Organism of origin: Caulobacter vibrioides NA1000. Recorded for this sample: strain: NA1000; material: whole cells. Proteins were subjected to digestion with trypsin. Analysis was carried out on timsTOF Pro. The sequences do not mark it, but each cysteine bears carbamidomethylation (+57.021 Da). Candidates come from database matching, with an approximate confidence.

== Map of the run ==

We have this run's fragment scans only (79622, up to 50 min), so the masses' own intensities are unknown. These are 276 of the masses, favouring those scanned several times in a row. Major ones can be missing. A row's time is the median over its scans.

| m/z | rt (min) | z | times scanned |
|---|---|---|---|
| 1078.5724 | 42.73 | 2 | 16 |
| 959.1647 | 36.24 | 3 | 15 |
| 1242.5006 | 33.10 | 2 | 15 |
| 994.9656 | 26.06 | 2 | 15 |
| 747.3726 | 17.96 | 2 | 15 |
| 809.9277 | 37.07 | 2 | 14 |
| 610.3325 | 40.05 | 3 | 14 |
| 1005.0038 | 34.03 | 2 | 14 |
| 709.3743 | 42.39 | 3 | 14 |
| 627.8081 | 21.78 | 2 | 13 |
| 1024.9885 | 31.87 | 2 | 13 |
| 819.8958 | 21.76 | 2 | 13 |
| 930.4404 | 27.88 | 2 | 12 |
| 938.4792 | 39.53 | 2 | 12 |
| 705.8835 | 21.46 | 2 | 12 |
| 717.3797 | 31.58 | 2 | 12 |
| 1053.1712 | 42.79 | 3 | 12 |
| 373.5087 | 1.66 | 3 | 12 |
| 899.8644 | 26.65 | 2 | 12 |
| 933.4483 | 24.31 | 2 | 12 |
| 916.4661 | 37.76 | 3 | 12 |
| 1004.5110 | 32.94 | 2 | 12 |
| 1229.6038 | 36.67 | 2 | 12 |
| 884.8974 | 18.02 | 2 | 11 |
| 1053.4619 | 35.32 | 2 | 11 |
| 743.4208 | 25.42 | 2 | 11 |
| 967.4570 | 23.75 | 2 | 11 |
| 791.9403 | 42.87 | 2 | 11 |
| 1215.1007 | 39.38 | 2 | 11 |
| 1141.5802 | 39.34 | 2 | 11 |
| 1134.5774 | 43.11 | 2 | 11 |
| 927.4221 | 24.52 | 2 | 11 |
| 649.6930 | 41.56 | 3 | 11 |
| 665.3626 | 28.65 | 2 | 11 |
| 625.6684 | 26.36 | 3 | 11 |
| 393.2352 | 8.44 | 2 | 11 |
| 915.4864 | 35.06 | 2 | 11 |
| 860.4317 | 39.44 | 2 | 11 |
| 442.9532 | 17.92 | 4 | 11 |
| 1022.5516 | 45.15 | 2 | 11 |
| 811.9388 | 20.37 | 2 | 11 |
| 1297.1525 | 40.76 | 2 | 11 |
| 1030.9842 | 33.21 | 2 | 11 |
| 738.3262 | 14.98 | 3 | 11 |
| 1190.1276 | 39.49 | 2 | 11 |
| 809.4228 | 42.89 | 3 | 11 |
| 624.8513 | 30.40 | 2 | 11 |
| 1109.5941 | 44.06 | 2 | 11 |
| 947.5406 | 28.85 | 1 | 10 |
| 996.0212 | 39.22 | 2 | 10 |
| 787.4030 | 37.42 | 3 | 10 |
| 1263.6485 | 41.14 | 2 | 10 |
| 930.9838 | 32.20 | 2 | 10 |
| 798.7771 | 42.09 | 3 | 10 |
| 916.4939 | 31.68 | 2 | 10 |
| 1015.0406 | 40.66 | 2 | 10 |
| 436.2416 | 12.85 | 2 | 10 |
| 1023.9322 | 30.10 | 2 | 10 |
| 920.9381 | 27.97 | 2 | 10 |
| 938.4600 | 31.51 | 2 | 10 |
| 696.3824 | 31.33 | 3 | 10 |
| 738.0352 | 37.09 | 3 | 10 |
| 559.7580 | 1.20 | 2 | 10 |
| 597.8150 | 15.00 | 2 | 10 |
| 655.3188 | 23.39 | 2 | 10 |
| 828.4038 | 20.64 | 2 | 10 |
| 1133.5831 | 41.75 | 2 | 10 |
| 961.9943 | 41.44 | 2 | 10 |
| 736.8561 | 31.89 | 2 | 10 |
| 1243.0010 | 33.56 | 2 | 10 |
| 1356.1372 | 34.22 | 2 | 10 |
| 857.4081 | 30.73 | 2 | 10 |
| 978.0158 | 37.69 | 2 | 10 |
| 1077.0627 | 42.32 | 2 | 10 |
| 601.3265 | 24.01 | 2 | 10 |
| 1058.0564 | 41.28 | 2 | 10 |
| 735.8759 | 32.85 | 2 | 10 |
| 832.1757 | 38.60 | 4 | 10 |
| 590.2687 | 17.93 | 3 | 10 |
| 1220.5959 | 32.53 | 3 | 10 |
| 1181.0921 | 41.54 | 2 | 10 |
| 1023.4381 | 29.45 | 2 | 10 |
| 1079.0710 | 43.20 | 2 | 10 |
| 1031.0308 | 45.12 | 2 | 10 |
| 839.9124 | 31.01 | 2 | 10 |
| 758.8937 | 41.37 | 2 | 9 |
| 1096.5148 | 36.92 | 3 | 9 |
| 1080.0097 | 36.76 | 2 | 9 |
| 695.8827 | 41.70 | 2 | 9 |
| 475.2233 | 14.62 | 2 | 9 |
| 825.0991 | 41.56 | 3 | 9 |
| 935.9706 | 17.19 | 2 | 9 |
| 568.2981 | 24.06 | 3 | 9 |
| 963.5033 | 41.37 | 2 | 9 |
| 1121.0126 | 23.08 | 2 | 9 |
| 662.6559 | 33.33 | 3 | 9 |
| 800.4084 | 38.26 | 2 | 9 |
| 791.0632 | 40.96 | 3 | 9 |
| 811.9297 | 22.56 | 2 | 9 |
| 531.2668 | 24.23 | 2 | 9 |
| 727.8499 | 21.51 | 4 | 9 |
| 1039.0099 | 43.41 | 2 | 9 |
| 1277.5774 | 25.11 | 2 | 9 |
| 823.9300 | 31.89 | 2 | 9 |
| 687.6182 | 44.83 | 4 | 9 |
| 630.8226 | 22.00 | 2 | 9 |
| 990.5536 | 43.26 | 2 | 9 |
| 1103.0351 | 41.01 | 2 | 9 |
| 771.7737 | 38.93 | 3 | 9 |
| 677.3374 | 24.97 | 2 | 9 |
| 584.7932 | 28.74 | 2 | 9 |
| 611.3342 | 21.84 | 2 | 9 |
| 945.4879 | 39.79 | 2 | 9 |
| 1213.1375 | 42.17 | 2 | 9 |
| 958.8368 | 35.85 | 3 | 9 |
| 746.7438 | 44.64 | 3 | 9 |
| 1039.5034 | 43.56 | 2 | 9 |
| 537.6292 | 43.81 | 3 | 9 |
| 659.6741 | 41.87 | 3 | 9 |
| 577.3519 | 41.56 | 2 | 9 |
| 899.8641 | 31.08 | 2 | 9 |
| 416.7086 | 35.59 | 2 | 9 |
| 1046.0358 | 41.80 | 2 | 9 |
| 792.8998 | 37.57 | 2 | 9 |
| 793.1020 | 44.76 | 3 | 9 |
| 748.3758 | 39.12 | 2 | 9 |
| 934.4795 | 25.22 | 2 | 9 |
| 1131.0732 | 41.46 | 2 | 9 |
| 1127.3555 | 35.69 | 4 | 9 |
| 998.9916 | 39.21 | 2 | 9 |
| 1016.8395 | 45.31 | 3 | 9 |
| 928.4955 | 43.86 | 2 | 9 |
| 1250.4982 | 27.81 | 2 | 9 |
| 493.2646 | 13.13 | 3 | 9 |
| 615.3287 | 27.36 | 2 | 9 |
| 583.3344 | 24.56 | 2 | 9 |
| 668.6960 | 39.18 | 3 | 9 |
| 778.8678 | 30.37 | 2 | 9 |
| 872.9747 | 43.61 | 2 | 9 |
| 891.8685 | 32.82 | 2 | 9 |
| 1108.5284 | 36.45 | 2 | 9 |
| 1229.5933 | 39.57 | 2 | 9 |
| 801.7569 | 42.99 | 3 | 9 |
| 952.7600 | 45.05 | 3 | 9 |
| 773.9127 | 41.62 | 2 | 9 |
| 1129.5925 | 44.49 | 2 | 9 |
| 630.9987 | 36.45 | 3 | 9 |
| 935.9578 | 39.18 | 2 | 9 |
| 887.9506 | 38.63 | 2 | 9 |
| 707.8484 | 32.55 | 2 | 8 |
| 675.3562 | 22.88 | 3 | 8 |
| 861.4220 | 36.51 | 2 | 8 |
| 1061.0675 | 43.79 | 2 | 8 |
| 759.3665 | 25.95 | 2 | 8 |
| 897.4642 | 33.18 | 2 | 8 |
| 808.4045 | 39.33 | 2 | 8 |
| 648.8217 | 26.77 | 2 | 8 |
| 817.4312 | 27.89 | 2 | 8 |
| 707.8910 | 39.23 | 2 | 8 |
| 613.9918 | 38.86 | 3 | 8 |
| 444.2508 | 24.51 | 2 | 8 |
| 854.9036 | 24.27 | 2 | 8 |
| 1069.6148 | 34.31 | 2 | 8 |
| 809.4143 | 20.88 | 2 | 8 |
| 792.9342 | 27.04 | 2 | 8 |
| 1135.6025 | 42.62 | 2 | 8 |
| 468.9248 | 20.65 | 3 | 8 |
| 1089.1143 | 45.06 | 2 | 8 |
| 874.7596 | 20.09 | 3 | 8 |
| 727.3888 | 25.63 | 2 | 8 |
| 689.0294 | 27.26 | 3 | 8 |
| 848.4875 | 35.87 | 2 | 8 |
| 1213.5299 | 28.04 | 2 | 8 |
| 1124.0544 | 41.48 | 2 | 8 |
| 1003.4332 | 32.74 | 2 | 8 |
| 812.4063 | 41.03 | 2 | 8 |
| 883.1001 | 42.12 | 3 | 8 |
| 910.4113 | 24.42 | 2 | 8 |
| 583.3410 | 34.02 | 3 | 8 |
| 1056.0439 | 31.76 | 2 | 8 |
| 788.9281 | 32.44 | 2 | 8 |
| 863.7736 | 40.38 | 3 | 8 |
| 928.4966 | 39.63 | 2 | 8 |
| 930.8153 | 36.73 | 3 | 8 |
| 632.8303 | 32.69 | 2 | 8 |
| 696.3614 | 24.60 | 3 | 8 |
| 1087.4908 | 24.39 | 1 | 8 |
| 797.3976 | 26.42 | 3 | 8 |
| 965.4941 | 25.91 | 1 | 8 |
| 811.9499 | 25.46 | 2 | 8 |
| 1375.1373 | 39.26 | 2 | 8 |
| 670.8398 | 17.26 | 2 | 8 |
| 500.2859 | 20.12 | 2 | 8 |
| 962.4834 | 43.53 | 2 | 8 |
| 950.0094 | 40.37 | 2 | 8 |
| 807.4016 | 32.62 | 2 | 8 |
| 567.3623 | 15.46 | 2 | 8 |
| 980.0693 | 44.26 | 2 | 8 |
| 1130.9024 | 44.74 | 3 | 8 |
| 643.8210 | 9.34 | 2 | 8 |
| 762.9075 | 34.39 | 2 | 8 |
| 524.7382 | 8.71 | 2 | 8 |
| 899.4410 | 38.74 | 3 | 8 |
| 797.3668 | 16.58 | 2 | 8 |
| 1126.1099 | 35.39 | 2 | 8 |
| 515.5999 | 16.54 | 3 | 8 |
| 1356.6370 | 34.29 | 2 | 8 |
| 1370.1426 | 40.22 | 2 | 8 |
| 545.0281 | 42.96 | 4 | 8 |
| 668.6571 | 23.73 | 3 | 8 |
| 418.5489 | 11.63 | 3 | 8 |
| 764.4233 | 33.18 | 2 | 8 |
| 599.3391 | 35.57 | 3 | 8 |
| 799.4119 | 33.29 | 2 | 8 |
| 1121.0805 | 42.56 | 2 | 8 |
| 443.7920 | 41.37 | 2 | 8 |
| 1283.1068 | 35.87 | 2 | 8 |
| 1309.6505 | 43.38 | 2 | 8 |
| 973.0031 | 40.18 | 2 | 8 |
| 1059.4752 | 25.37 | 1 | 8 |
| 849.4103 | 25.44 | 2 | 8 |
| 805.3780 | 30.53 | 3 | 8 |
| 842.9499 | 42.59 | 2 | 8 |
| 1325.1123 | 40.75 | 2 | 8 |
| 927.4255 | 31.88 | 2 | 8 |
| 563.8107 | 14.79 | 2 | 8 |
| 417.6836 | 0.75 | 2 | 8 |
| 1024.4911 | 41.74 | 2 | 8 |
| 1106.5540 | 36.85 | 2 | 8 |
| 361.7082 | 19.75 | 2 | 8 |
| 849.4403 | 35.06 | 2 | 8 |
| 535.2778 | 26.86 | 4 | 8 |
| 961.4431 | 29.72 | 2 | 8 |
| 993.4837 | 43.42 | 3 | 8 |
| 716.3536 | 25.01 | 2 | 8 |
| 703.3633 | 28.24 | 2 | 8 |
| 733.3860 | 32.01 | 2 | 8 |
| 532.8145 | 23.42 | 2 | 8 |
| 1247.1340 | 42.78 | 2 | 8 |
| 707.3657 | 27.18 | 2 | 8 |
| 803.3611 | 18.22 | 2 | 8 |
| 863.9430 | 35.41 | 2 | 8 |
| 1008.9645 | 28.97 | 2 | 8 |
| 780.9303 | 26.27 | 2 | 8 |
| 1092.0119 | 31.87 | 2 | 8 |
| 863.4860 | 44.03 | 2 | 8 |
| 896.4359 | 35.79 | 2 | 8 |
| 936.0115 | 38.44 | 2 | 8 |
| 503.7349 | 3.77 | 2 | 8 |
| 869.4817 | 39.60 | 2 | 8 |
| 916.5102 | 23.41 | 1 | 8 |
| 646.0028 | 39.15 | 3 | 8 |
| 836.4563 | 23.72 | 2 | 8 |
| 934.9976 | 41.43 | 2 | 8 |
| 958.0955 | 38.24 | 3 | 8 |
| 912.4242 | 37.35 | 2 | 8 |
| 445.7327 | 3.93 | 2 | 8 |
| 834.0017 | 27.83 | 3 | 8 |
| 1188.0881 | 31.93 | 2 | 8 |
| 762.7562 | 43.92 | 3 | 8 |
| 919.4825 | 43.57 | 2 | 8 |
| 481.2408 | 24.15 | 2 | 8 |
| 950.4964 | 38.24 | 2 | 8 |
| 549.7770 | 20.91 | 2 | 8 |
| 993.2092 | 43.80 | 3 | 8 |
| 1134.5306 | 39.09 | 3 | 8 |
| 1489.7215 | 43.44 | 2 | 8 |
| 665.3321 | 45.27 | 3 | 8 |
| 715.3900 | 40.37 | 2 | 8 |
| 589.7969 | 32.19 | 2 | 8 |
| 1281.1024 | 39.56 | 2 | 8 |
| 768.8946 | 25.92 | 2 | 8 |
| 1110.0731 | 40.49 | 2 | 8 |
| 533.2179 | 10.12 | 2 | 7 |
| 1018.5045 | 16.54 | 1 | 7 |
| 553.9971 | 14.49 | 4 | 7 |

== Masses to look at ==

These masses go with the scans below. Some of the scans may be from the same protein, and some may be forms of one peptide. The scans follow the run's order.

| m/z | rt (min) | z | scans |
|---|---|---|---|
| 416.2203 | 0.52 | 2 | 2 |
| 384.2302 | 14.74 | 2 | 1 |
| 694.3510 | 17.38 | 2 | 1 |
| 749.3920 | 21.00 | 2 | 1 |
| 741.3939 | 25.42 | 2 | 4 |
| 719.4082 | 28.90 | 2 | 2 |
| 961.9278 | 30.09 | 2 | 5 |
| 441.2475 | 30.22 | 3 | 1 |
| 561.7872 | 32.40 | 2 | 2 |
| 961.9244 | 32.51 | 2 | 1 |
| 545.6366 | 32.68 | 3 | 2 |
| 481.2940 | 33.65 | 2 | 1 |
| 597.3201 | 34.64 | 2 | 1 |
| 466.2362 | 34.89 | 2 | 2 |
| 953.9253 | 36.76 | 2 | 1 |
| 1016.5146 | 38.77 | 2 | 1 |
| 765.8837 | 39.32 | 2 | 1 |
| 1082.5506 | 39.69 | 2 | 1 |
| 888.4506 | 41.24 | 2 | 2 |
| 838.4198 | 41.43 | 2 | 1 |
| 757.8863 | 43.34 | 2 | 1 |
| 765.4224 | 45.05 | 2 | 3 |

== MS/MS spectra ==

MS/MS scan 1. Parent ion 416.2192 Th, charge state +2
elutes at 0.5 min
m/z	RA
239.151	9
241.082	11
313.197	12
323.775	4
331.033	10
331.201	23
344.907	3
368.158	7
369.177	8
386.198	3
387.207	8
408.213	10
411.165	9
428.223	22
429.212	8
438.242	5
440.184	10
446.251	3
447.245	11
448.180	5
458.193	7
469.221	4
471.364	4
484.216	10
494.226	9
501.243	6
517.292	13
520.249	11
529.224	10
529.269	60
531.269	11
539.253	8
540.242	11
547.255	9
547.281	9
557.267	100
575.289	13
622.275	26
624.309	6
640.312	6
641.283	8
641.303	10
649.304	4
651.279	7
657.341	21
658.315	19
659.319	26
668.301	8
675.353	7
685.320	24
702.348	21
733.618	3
Interpreted peaks: [(313.197, "b3"), (386.198, "y3-H2O"), (428.223, "b4"), (529.269, "a5"), (539.253, "b5-H2O"), (540.242, "b5-NH3"), (557.267, "b5"), (658.315, "y5-NH3"), (668.301, "b6-NH3"), (685.320, "b6")]
Candidate: GVRDEQK (prob. 95%)
Protein: TetR family transcriptional regulator (CCNA_00770, A0A0H3C5I9)

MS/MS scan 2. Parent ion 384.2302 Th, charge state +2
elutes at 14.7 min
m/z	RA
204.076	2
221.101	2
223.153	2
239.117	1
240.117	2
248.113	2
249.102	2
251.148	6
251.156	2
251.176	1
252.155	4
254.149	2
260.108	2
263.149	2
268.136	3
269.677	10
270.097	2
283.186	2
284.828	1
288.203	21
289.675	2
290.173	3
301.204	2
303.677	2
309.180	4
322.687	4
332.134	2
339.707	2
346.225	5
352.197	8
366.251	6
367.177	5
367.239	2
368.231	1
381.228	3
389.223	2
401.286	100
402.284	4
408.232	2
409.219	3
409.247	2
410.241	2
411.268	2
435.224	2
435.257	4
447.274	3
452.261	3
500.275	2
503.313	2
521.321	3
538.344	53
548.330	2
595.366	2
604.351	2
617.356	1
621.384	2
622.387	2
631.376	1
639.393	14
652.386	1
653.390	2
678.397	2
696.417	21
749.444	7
Interpreted peaks: [(223.153, "internal HL-CO"), (251.148, "internal HL"), (269.677, "y4^2+"), (288.203, "y2"), (339.707, "y6-H2O^2+"), (352.197, "internal THL"), (367.177, "b4"), (401.286, "y3"), (409.219, "internal GTHL"), (521.321, "y4-NH3"), (538.344, "y4"), (621.384, "y5-H2O"), (639.393, "y5"), (678.397, "y6-H2O"), (696.417, "y6")]
Candidate: AGTHLIR (prob. 99%)
Protein: Sulfotransferase family protein (CCNA_01156, A0A0H3C5R1)

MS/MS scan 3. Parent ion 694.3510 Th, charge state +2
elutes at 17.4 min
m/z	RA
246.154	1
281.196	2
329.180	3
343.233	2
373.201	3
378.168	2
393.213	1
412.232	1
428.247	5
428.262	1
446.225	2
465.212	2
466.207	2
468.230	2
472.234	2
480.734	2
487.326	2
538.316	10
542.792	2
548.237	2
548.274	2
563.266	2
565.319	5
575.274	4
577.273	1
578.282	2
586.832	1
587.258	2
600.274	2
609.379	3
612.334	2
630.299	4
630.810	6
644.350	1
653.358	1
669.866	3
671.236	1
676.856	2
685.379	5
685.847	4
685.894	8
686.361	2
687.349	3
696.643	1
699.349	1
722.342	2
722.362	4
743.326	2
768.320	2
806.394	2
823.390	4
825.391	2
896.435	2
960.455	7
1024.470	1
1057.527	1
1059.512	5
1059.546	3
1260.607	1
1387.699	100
Interpreted peaks: [(246.154, "y2"), (329.180, "b3"), (428.247, "b4"), (548.274, "b5-NH3"), (563.266, "b10-NH3^2+"), (575.274, "y5"), (630.299, "y11^2+"), (722.342, "y6"), (823.390, "y7"), (960.455, "y8"), (1059.512, "y9")]
Candidate: KAEVHTFEAEAR (prob. 99%)
Protein: DUF2188 domain-containing protein (CCNA_03224, A0A0H3CCM5)

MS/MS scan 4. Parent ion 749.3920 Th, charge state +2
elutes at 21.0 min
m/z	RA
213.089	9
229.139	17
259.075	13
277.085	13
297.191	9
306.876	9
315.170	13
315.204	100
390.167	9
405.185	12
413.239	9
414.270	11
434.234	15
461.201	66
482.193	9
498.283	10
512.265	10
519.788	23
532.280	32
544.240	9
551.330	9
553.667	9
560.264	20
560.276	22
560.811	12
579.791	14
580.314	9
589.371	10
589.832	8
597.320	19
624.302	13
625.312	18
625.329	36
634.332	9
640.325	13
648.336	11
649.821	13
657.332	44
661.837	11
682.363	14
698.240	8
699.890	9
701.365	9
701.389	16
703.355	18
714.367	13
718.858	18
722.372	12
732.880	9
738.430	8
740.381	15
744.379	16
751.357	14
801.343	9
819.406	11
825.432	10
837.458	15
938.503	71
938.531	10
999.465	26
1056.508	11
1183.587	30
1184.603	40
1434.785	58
Interpreted peaks: [(297.191, "y3-H2O"), (315.204, "y3"), (390.167, "internal LEM(ox)"), (414.270, "y4"), (461.201, "b4"), (532.280, "a5"), (551.330, "y5"), (560.276, "b5"), (597.320, "b6-CH4SO"), (625.329, "y12-CH4SO^2+"), (648.336, "y12-H2O^2+"), (657.332, "y12^2+"), (740.381, "p-H2O^2+"), (819.406, "b8"), (837.458, "y8"), (938.503, "y9"), (1183.587, "b11"), (1184.603, "y11")]
Candidate: ALEM(ox)VTTGQHVPAK (prob. 99%)
Protein: Multifunctional fatty acid oxidation complex subunit alpha FadJ (fadJ, A0A0H3CEI3)

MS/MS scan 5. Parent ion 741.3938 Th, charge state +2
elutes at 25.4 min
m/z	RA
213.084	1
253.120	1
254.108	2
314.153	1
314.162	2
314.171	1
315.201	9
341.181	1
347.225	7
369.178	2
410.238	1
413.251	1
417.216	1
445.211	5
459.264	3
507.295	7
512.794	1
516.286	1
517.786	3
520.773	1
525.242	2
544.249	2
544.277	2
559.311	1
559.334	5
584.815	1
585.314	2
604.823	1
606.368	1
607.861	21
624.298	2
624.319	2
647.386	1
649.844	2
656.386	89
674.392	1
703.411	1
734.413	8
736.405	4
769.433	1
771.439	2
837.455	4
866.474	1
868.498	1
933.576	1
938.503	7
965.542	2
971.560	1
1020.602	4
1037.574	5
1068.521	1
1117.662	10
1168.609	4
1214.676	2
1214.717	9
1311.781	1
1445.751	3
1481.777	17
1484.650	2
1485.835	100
Compared with scan 4, this peptide measures about 16.00 Da lighter. Recurring here: that scan's y3, y8 and y9. Shifted by that mass: scan 4's b4 to 445.211, b5 to 544.277, y11 to 1168.609.
Interpreted peaks: [(314.171, "b3"), (315.201, "y3"), (417.216, "a4"), (445.211, "b4"), (516.286, "a5"), (544.277, "b5"), (584.815, "y11^2+"), (585.314, "y11^2+ iso1"), (624.298, "b12-NH3^2+"), (736.405, "y7"), (837.455, "y8"), (938.503, "y9"), (1037.574, "y10"), (1068.521, "b10"), (1168.609, "y11"), (1481.777, "p")]
Candidate: ALEMVTTGQHVPAK (prob. 90%)
Protein: Multifunctional fatty acid oxidation complex subunit alpha FadJ (fadJ, A0A0H3CEI3)

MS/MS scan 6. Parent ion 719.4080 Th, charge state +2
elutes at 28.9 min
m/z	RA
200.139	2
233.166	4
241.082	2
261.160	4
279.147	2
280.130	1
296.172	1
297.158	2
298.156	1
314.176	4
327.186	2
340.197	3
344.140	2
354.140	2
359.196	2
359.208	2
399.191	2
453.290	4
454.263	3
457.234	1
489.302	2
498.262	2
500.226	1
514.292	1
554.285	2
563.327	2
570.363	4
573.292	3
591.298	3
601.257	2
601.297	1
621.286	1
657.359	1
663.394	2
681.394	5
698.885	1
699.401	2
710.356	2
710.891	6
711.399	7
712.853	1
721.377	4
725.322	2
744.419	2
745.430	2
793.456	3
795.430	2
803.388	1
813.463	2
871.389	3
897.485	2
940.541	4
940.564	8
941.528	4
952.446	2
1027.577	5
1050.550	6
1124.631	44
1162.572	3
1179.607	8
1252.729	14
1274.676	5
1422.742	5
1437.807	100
Interpreted peaks: [(296.172, "b3-H2O"), (297.158, "b3-NH3"), (314.176, "b3"), (498.262, "b5"), (514.292, "y9^2+"), (554.285, "internal PVVEE"), (710.891, "p-NH3^2+"), (711.399, "p-NH3^2+ iso1"), (744.419, "y6"), (793.456, "b8"), (940.541, "y8"), (1027.577, "y9"), (1124.631, "y10"), (1252.729, "y11"), (1437.807, "p")]
Candidate: NAKPSPVVEEVIR (prob. 99%)
Protein: Multifunctional fatty acid oxidation complex subunit alpha FadJ (fadJ, A0A0H3CEI3)

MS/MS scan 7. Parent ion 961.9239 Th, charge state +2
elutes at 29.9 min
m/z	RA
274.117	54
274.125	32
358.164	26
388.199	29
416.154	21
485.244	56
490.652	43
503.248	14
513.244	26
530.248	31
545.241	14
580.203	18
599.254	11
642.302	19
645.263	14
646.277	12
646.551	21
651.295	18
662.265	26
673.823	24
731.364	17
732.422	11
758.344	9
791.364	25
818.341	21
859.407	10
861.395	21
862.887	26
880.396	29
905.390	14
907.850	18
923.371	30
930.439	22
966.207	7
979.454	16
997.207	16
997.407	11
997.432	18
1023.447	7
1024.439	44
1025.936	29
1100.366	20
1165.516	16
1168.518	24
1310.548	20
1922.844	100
Interpreted peaks: [(274.125, "b3"), (530.248, "b7"), (545.241, "y5-H2O"), (645.263, "b8"), (758.344, "b9"), (979.454, "b12-H2O"), (997.407, "y9"), (1165.516, "y11"), (1922.844, "p")]
Candidate: MAAAAGGDLPAAEM(ox)SAAMDR (prob. 70%); or MAAAAGGDLPAAEMSAAM(ox)DR (prob. 20%)
Protein: TetR family transcriptional regulator (CCNA_00770, A0A0H3C5I9)

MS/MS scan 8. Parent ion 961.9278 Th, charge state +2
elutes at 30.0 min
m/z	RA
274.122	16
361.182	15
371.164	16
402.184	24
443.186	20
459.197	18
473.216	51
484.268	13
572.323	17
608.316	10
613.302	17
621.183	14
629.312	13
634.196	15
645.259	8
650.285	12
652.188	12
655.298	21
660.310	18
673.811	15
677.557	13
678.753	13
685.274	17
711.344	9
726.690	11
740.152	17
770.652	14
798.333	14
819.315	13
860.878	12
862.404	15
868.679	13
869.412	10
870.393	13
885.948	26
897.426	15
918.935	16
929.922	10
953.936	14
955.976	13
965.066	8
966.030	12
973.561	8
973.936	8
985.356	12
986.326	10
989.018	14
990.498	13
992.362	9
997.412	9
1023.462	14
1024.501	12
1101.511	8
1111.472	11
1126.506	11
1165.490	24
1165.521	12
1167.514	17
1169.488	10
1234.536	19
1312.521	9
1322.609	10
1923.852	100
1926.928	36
Interpreted peaks: [(274.122, "b3"), (473.216, "b6"), (645.259, "b8"), (650.285, "y6"), (860.878, "y18^2+"), (929.922, "p-CH4SO^2+"), (997.412, "y9"), (1126.506, "b13"), (1165.490, "y11")]
Candidate: MAAAAGGDLPAAEM(ox)SAAMDR (prob. 85%); or something unlisted (prob. 15%)
Protein: TetR family transcriptional regulator (CCNA_00770, A0A0H3C5I9)

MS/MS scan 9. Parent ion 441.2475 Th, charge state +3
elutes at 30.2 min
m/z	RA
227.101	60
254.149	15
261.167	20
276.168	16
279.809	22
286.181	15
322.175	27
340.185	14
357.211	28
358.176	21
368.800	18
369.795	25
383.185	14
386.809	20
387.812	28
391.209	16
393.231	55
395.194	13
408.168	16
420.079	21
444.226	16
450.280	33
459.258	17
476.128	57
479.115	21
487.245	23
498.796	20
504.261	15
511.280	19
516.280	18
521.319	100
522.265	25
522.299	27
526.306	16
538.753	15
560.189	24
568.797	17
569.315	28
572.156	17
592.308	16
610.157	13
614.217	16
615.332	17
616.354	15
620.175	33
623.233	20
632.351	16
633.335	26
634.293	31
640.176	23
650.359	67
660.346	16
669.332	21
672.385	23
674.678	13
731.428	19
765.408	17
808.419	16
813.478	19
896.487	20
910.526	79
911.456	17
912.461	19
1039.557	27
Interpreted peaks: [(254.149, "b5-H2O^2+"), (261.167, "y4^2+"), (322.175, "internal PEI-H2O"), (340.185, "internal PEI"), (395.194, "b4-NH3"), (450.280, "y3"), (511.280, "y8-H2O^2+"), (521.319, "y4"), (568.797, "y9^2+"), (632.351, "y5-H2O"), (633.335, "y5-NH3"), (650.359, "y5"), (910.526, "y7"), (1039.557, "y8")]
Candidate: GKPEIFEAFRK (prob. 99%)
Protein: Multifunctional fatty acid oxidation complex subunit alpha FadJ (fadJ, A0A0H3CEI3)

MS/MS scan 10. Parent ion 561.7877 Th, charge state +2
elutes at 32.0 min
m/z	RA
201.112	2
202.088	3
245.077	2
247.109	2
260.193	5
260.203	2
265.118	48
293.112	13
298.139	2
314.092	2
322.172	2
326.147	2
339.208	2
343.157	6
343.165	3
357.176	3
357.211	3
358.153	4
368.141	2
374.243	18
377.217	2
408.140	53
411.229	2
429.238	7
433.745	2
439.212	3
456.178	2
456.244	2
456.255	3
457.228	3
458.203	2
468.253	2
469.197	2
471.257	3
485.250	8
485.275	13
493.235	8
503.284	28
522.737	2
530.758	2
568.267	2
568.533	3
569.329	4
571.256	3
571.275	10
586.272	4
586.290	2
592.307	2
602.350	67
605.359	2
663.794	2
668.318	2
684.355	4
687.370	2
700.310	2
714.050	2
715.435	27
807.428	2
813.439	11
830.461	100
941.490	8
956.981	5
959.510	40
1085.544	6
Interpreted peaks: [(245.077, "internal ED"), (260.193, "y2"), (265.118, "a2"), (293.112, "b2"), (357.176, "internal ENL"), (357.211, "y3-NH3"), (374.243, "y3"), (408.140, "b3"), (456.244, "internal IVEN"), (457.228, "internal EDIV"), (471.257, "y8-H2O^2+"), (485.275, "y4-H2O"), (503.284, "y4"), (602.350, "y5"), (715.435, "y6"), (813.439, "y7-NH3"), (830.461, "y7"), (941.490, "y8-H2O"), (959.510, "y8")]
Candidate: YEDIVENLK (prob. 99%)
Protein: Sulfotransferase family protein (CCNA_01156, A0A0H3C5R1)

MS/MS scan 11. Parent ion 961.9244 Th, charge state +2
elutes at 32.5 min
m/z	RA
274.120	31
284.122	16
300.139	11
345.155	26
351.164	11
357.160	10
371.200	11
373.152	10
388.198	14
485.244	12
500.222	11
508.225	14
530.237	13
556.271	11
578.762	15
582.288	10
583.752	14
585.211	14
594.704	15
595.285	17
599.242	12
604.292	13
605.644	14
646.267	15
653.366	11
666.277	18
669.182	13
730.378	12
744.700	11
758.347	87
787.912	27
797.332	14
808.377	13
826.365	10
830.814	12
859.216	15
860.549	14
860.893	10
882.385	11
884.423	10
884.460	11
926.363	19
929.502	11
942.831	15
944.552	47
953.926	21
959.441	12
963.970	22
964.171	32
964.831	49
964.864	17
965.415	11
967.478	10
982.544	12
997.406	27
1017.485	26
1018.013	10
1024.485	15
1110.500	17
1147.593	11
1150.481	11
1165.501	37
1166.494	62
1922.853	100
Same precursor as scan 8, but 3 min later. A modification may sit on another residue here, which would move the fragments between the two sites. Shared peaks include that scan's b3, y9, y11 and y18^2+.
Interpreted peaks: [(274.120, "b3"), (345.155, "b4"), (508.225, "y4"), (530.237, "b7"), (666.277, "y6"), (758.347, "b9"), (797.332, "y7"), (860.893, "y18^2+"), (926.363, "y8"), (997.406, "y9"), (1165.501, "y11")]
Candidate: MAAAAGGDLPAAEMSAAM(ox)DR (prob. 95%)
Protein: TetR family transcriptional regulator (CCNA_00770, A0A0H3C5I9)

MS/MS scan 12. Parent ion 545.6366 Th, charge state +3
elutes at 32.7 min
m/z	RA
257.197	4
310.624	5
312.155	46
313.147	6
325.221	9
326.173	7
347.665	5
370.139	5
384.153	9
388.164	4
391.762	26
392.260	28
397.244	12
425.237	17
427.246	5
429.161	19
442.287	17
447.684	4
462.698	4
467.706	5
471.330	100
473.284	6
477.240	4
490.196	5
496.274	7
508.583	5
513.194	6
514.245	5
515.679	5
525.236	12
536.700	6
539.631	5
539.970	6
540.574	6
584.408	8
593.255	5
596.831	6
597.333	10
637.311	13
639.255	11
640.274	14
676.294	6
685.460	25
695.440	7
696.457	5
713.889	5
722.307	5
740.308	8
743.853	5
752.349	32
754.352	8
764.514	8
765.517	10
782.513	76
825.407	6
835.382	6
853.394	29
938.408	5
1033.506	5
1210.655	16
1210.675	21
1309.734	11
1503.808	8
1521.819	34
Interpreted peaks: [(257.197, "y2-H2O"), (312.155, "internal PDV"), (325.221, "internal PVK"), (326.173, "b3"), (391.762, "y7^2+"), (397.244, "a4"), (425.237, "b4"), (429.161, "internal PDDT"), (442.287, "y8^2+"), (471.330, "y4"), (539.631, "p-H2O^3+"), (539.970, "p-NH3^3+"), (584.408, "y5"), (596.831, "y11-H2O^2+"), (597.333, "y11-NH3^2+"), (637.311, "b6"), (685.460, "y6"), (752.349, "b7"), (764.514, "y7-H2O"), (782.513, "y7"), (835.382, "b8-H2O"), (853.394, "b8"), (1210.675, "y11"), (1309.734, "y12"), (1503.808, "y14-H2O"), (1521.819, "y14")]
Candidate: IPDVPDDTPTIPVKK (prob. 99%)
Protein: Multifunctional fatty acid oxidation complex subunit alpha FadJ (fadJ, A0A0H3CEI3)

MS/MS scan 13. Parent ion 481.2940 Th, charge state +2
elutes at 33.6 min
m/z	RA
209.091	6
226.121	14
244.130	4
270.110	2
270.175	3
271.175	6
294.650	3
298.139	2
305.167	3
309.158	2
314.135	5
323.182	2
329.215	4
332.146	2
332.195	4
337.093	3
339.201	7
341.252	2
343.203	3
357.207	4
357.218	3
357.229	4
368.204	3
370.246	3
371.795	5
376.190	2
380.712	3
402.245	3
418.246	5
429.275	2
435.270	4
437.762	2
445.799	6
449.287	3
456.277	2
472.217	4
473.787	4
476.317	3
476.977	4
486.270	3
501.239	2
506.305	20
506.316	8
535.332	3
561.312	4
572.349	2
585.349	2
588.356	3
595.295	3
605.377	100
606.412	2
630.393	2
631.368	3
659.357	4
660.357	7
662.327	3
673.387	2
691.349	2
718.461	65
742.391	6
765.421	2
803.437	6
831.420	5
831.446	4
Interpreted peaks: [(226.121, "b2-H2O"), (244.130, "b2"), (271.175, "y2-NH3"), (329.215, "a3"), (332.195, "internal AFL"), (339.201, "b3-H2O"), (341.252, "internal KIV"), (357.218, "b3"), (418.246, "y3-NH3"), (435.270, "y3"), (456.277, "b4"), (506.305, "y4"), (588.356, "y5-NH3"), (605.377, "y5"), (718.461, "y6")]
Candidate: DKIVAFLR (prob. 99%)
Protein: S-adenosylmethionine-dependent methyltransferase (CCNA_03449, A0A0H3CDB0)

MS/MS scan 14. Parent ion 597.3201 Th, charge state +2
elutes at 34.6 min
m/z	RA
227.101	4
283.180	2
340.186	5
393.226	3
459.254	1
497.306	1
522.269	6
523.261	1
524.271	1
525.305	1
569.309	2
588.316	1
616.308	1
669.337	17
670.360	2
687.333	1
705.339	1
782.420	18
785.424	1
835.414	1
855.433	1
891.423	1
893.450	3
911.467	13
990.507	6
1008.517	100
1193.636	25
Relative to scan 9, the neutral mass is about 128.10 Da lighter. Moved by the same mass: scan 9's y4 to 393.226 (y3 here), y5 to 522.269 (y4 here), y7 to 782.420 (y6 here), y8 to 911.467 (y7 here).
Interpreted peaks: [(227.101, "internal PE"), (283.180, "b3"), (340.186, "internal PEI"), (393.226, "y3"), (522.269, "y4"), (525.305, "b5"), (588.316, "p-H2O^2+"), (669.337, "y5"), (687.333, "internal PEIFEA"), (782.420, "y6"), (855.433, "b8-NH3"), (893.450, "y7-H2O"), (911.467, "y7"), (990.507, "y8-H2O"), (1008.517, "y8"), (1193.636, "p")]
Candidate: GKPEIFEAFR (prob. 99%)
Protein: Multifunctional fatty acid oxidation complex subunit alpha FadJ (fadJ, A0A0H3CEI3)

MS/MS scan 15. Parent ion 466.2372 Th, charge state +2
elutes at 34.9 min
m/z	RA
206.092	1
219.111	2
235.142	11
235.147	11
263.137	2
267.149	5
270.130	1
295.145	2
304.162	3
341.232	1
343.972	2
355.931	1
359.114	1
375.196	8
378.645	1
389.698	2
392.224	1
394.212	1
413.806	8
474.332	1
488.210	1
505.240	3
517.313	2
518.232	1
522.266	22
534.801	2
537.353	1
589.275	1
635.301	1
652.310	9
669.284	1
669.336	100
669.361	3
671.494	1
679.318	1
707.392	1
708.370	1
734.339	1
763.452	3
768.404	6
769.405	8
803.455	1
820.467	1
Interpreted peaks: [(219.111, "internal FA"), (235.142, "a2"), (263.137, "b2"), (267.149, "internal FF-CO"), (295.145, "internal FF"), (304.162, "y2"), (375.196, "y3"), (394.212, "internal VFF"), (505.240, "y4-NH3"), (522.266, "y4"), (652.310, "y5-NH3"), (669.336, "y5"), (768.404, "y6")]
Candidate: YVFFAER (prob. 99%)
Protein: Multifunctional fatty acid oxidation complex subunit alpha FadJ (fadJ, A0A0H3CEI3)

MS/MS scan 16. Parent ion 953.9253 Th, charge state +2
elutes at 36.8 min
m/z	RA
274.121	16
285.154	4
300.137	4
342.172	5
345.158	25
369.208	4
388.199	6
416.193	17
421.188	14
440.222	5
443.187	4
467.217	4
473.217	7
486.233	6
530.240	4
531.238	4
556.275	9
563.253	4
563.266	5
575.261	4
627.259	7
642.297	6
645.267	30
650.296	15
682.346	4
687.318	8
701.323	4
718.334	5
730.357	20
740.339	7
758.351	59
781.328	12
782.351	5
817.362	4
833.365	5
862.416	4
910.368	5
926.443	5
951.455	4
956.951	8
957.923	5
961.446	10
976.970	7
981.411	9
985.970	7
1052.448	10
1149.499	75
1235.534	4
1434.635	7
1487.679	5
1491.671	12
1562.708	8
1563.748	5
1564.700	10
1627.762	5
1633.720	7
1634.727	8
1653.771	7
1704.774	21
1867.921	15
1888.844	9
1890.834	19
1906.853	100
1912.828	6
Relative to scan 11, the neutral mass is about 16.00 Da lighter. Recurring here: scan 11's b3, b4, b7 and b9. Shifted by that mass: that scan's y7 to 781.328, y8 to 910.368, y9 to 981.411, y11 to 1149.499.
Interpreted peaks: [(274.121, "b3"), (285.154, "internal AAAA"), (345.158, "b4"), (388.199, "a5"), (416.193, "b5"), (421.188, "y3"), (473.217, "b6"), (530.240, "b7"), (563.266, "y5"), (575.261, "y11^2+"), (627.259, "b8-H2O"), (645.267, "b8"), (650.296, "y6"), (730.357, "a9"), (740.339, "b9-H2O"), (758.351, "b9"), (781.328, "y7"), (817.362, "y17^2+"), (910.368, "y8"), (926.443, "b11"), (981.411, "y9"), (1052.448, "y10"), (1149.499, "y11"), (1434.635, "y14"), (1491.671, "y15"), (1562.708, "y16"), (1633.720, "y17"), (1634.727, "y17 iso1"), (1704.774, "y18"), (1906.853, "p")]
Candidate: MAAAAGGDLPAAEMSAAMDR (prob. 99%)
Protein: TetR family transcriptional regulator (CCNA_00770, A0A0H3C5I9)

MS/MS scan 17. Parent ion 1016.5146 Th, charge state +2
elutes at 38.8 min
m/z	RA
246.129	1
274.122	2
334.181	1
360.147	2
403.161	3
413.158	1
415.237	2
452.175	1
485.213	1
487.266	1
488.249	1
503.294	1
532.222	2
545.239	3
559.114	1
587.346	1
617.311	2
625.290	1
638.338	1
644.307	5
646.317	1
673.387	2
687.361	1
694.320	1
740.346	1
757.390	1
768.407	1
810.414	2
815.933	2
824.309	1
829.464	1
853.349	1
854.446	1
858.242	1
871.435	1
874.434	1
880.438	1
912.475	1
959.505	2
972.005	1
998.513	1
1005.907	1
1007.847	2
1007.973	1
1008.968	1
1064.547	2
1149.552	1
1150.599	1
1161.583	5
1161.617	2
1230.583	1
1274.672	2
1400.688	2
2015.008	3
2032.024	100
Interpreted peaks: [(246.129, "a2"), (274.122, "b2"), (403.161, "b3"), (503.294, "y4"), (545.239, "b5"), (644.307, "b6"), (740.346, "b7-H2O"), (871.435, "b8"), (1161.583, "y10"), (1230.583, "b11"), (1274.672, "y11"), (2032.024, "p")]
Candidate: CIEAAVNLPFDEGLKAER (prob. 99%)
Protein: Multifunctional fatty acid oxidation complex subunit alpha FadJ (fadJ, A0A0H3CEI3)

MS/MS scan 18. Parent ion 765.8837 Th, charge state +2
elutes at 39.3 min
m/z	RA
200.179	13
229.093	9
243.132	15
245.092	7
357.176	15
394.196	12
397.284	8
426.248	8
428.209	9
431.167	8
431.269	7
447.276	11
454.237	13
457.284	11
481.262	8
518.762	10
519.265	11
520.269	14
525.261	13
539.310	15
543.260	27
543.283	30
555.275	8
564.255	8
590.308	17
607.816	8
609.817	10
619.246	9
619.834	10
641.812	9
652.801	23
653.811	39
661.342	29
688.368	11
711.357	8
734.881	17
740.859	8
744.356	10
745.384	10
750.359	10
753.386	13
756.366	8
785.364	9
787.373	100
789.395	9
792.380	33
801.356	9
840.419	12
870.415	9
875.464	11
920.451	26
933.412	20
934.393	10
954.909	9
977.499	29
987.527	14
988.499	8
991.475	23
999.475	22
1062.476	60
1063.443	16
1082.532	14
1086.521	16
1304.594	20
Interpreted peaks: [(394.196, "y6^2+"), (652.801, "y11^2+"), (787.373, "y6"), (870.415, "y7-CH4SO"), (934.393, "y7"), (1062.476, "y9"), (1304.594, "y11")]
Candidate: LILEGAM(ox)PWDVDR (prob. 90%)
Protein: Multifunctional fatty acid oxidation complex subunit alpha FadJ (fadJ, A0A0H3CEI3)

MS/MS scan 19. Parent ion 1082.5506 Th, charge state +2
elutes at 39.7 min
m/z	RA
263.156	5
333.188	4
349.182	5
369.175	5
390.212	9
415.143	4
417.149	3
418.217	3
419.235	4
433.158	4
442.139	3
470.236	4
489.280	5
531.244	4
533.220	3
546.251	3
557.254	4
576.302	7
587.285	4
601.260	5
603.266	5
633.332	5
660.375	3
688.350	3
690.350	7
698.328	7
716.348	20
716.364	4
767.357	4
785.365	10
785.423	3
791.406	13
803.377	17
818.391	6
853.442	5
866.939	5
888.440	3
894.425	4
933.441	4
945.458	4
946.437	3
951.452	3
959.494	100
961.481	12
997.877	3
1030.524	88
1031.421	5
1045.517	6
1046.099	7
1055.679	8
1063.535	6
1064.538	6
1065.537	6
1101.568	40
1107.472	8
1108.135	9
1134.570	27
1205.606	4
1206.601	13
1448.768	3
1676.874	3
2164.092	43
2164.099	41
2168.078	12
Interpreted peaks: [(333.188, "y3"), (369.175, "b4-H2O"), (390.212, "y4"), (433.158, "internal ESTD"), (489.280, "y5"), (576.302, "y6"), (603.266, "b6"), (633.332, "y7"), (688.350, "a7"), (690.350, "y8"), (698.328, "b7-H2O"), (716.348, "b7"), (716.364, "y16-NH3^2+"), (785.365, "b8-H2O"), (791.406, "y9"), (803.377, "b8"), (959.494, "y11"), (1030.524, "y12"), (1045.517, "b10-H2O"), (1063.535, "b10"), (1064.538, "b10 iso1"), (1065.537, "b10 iso2"), (1101.568, "y13"), (1134.570, "b11"), (1205.606, "b12"), (1448.768, "y16"), (1676.874, "y18"), (2164.092, "p")]
Candidate: AVESTDLSFLAAPATGGSVGASR (prob. 99%)
Protein: S-adenosylmethionine-dependent methyltransferase (CCNA_03449, A0A0H3CDB0)

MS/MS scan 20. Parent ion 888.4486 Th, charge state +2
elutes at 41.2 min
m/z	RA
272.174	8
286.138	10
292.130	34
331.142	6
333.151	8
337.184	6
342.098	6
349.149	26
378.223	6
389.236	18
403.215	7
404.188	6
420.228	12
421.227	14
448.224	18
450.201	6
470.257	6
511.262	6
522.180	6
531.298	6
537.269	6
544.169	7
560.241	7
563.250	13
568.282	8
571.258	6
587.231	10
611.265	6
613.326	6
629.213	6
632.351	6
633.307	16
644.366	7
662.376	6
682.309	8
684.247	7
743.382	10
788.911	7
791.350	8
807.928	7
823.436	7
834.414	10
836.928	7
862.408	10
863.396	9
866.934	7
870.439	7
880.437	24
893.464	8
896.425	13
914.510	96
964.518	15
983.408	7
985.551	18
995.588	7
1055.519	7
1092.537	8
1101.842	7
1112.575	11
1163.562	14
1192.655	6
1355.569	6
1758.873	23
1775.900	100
Interpreted peaks: nothing assigned
Candidate: no reliable match

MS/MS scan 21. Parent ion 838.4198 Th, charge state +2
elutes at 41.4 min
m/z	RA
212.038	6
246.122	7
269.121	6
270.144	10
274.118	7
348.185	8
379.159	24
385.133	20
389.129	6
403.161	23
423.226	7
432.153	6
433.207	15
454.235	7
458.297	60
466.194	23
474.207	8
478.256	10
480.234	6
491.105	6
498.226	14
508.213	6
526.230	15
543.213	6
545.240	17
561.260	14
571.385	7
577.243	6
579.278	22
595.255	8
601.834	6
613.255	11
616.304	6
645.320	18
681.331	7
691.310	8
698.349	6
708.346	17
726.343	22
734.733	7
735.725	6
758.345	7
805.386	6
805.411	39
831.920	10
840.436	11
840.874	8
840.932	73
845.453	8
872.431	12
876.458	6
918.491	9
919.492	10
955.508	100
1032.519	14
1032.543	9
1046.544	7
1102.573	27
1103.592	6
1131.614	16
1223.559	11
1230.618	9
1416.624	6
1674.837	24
Compared with scan 17, this peptide measures about 356.19 Da lighter. Recurring here: scan 17's b2, b3 and b5. Moved by the same mass: scan 17's y10 to 805.411 (y7 here), y11 to 918.491 (y8 here).
Interpreted peaks: [(274.118, "b2"), (403.161, "b3"), (474.207, "b4"), (545.240, "b5"), (601.834, "y11^2+"), (708.346, "y6"), (758.345, "b7"), (805.411, "y7"), (918.491, "y8"), (919.492, "y8 iso1"), (1032.543, "y9"), (1131.614, "y10"), (1416.624, "b13")]
Candidate: CIEAAVNLPFDEGLK (prob. 99%)
Protein: Multifunctional fatty acid oxidation complex subunit alpha FadJ (fadJ, A0A0H3CEI3)

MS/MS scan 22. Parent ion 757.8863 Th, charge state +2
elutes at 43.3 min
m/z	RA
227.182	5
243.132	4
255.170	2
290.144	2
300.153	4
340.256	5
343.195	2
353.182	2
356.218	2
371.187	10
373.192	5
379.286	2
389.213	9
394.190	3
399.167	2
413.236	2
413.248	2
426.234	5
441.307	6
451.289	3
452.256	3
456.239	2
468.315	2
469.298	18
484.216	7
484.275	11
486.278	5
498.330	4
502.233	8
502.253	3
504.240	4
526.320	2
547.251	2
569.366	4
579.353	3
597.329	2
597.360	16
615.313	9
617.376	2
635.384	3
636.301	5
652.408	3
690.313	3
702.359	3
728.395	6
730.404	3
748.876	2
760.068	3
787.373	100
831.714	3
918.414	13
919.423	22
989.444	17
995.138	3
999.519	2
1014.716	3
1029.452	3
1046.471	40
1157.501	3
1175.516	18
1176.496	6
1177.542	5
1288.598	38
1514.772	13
Compared with scan 18, the neutral mass is about 15.99 Da lighter. The peaks in common include that scan's y6 and y6^2+. Shifted by that mass: scan 18's y7 to 918.414, y9 to 1046.471, y11 to 1288.598.
Interpreted peaks: [(243.132, "internal LE"), (290.144, "y2"), (300.153, "internal LEG"), (340.256, "b3"), (356.218, "internal ILE"), (389.213, "y3"), (394.190, "y6^2+"), (399.167, "internal PWD"), (413.236, "internal ILEG"), (441.307, "a4"), (451.289, "b4-H2O"), (469.298, "b4"), (498.330, "a5"), (504.240, "y4"), (526.320, "b5"), (569.366, "a6"), (579.353, "b6-H2O"), (597.360, "b6"), (636.301, "y11-NH3^2+"), (690.313, "y5"), (728.395, "b7"), (748.876, "p-H2O^2+"), (787.373, "y6"), (918.414, "y7"), (989.444, "y8"), (1029.452, "y9-NH3"), (1046.471, "y9"), (1157.501, "y10-H2O"), (1175.516, "y10"), (1288.598, "y11")]
Candidate: LILEGAMPWDVDR (prob. 99%)
Protein: Multifunctional fatty acid oxidation complex subunit alpha FadJ (fadJ, A0A0H3CEI3)

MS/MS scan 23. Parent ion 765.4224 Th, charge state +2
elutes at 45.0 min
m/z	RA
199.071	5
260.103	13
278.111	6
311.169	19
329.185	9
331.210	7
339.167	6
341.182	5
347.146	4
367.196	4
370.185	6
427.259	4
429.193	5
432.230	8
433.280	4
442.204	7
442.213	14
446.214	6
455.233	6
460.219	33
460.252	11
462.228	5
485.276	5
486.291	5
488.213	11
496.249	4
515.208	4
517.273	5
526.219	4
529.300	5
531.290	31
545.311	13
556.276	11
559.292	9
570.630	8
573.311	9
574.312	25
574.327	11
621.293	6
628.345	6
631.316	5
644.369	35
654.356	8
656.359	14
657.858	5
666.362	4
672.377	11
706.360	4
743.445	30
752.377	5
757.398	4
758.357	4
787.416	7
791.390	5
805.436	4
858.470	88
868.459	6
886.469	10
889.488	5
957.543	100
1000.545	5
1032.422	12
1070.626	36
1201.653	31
Interpreted peaks: [(311.169, "b3-H2O"), (329.185, "b3"), (331.210, "y3"), (427.259, "internal LVDV"), (432.230, "a4"), (442.213, "b4-H2O"), (460.219, "b4"), (460.252, "y4"), (531.290, "y5"), (545.311, "a5"), (556.276, "b5-NH3"), (573.311, "b5"), (644.369, "y6"), (654.356, "b6-H2O"), (656.359, "y12-H2O^2+"), (672.377, "b6"), (743.445, "y7"), (787.416, "b7"), (858.470, "y8"), (868.459, "b8-H2O"), (886.469, "b8"), (957.543, "y9"), (1070.626, "y10"), (1201.653, "y11")]
Candidate: LSQMLVDVLAEGVR (prob. 99%)
Protein: TetR family transcriptional regulator (CCNA_00770, A0A0H3C5I9)

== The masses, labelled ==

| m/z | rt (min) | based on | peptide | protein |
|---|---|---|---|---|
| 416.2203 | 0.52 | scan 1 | GVRDEQK | TetR family transcriptional regulator (A0A0H3C5I9) |
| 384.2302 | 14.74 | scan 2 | AGTHLIR | Sulfotransferase family protein (A0A0H3C5R1) |
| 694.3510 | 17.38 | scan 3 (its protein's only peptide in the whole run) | KAEVHTFEAEAR | DUF2188 domain-containing protein (A0A0H3CCM5) (rests on one peptide) |
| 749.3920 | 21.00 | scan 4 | ALEM(ox)VTTGQHVPAK | fadJ |
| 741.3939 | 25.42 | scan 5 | ALEMVTTGQHVPAK | fadJ |
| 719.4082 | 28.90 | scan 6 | NAKPSPVVEEVIR | fadJ |
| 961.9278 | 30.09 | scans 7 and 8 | MAAAAGGDLPAAEM(ox)SAAMDR | TetR family transcriptional regulator (A0A0H3C5I9) |
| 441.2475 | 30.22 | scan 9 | GKPEIFEAFRK | fadJ |
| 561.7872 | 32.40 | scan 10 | YEDIVENLK | Sulfotransferase family protein (A0A0H3C5R1) |
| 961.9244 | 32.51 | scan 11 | MAAAAGGDLPAAEMSAAM(ox)DR | TetR family transcriptional regulator (A0A0H3C5I9) |
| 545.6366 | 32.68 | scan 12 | IPDVPDDTPTIPVKK | fadJ |
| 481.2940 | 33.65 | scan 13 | DKIVAFLR | S-adenosylmethionine-dependent methyltransferase (A0A0H3CDB0) |
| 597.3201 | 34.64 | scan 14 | GKPEIFEAFR | fadJ |
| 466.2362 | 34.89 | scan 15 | YVFFAER | fadJ |
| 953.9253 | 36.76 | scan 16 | MAAAAGGDLPAAEMSAAMDR | TetR family transcriptional regulator (A0A0H3C5I9) |
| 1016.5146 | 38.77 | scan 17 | CIEAAVNLPFDEGLKAER | fadJ |
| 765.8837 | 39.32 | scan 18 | LILEGAM(ox)PWDVDR | fadJ |
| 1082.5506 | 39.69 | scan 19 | AVESTDLSFLAAPATGGSVGASR | S-adenosylmethionine-dependent methyltransferase (A0A0H3CDB0) |
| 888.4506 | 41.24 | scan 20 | unlabelled | - |
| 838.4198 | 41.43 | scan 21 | CIEAAVNLPFDEGLK | fadJ |
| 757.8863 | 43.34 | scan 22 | LILEGAMPWDVDR | fadJ |
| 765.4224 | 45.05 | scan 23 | LSQMLVDVLAEGVR | TetR family transcriptional regulator (A0A0H3C5I9) |

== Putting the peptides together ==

- Scans 1, 7, 8, 11, 16 and 23: 3 peptides of TetR family transcriptional regulator (CCNA_00770, A0A0H3C5I9). These scans cover residues 2-8, 131-144 and 171-190 of its 202 residues.
- Scans 2 and 10: 2 peptides of Sulfotransferase family protein (CCNA_01156, A0A0H3C5R1). These scans cover residues 36-42 and 175-183 of its 261 residues.
- Scans 4, 5, 6, 9, 12, 14, 15, 17, 18, 21 and 22: 9 peptides of Multifunctional fatty acid oxidation complex subunit alpha FadJ (fadJ, A0A0H3CEI3). These scans cover residues 156-169, 219-229, 247-264, 281-287, 292-306, 504-516 and 576-588 of its 696 residues.
- Scans 13 and 19: 2 peptides of S-adenosylmethionine-dependent methyltransferase (CCNA_03449, A0A0H3CDB0). These scans cover residues 129-136 and 418-440 of its 510 residues.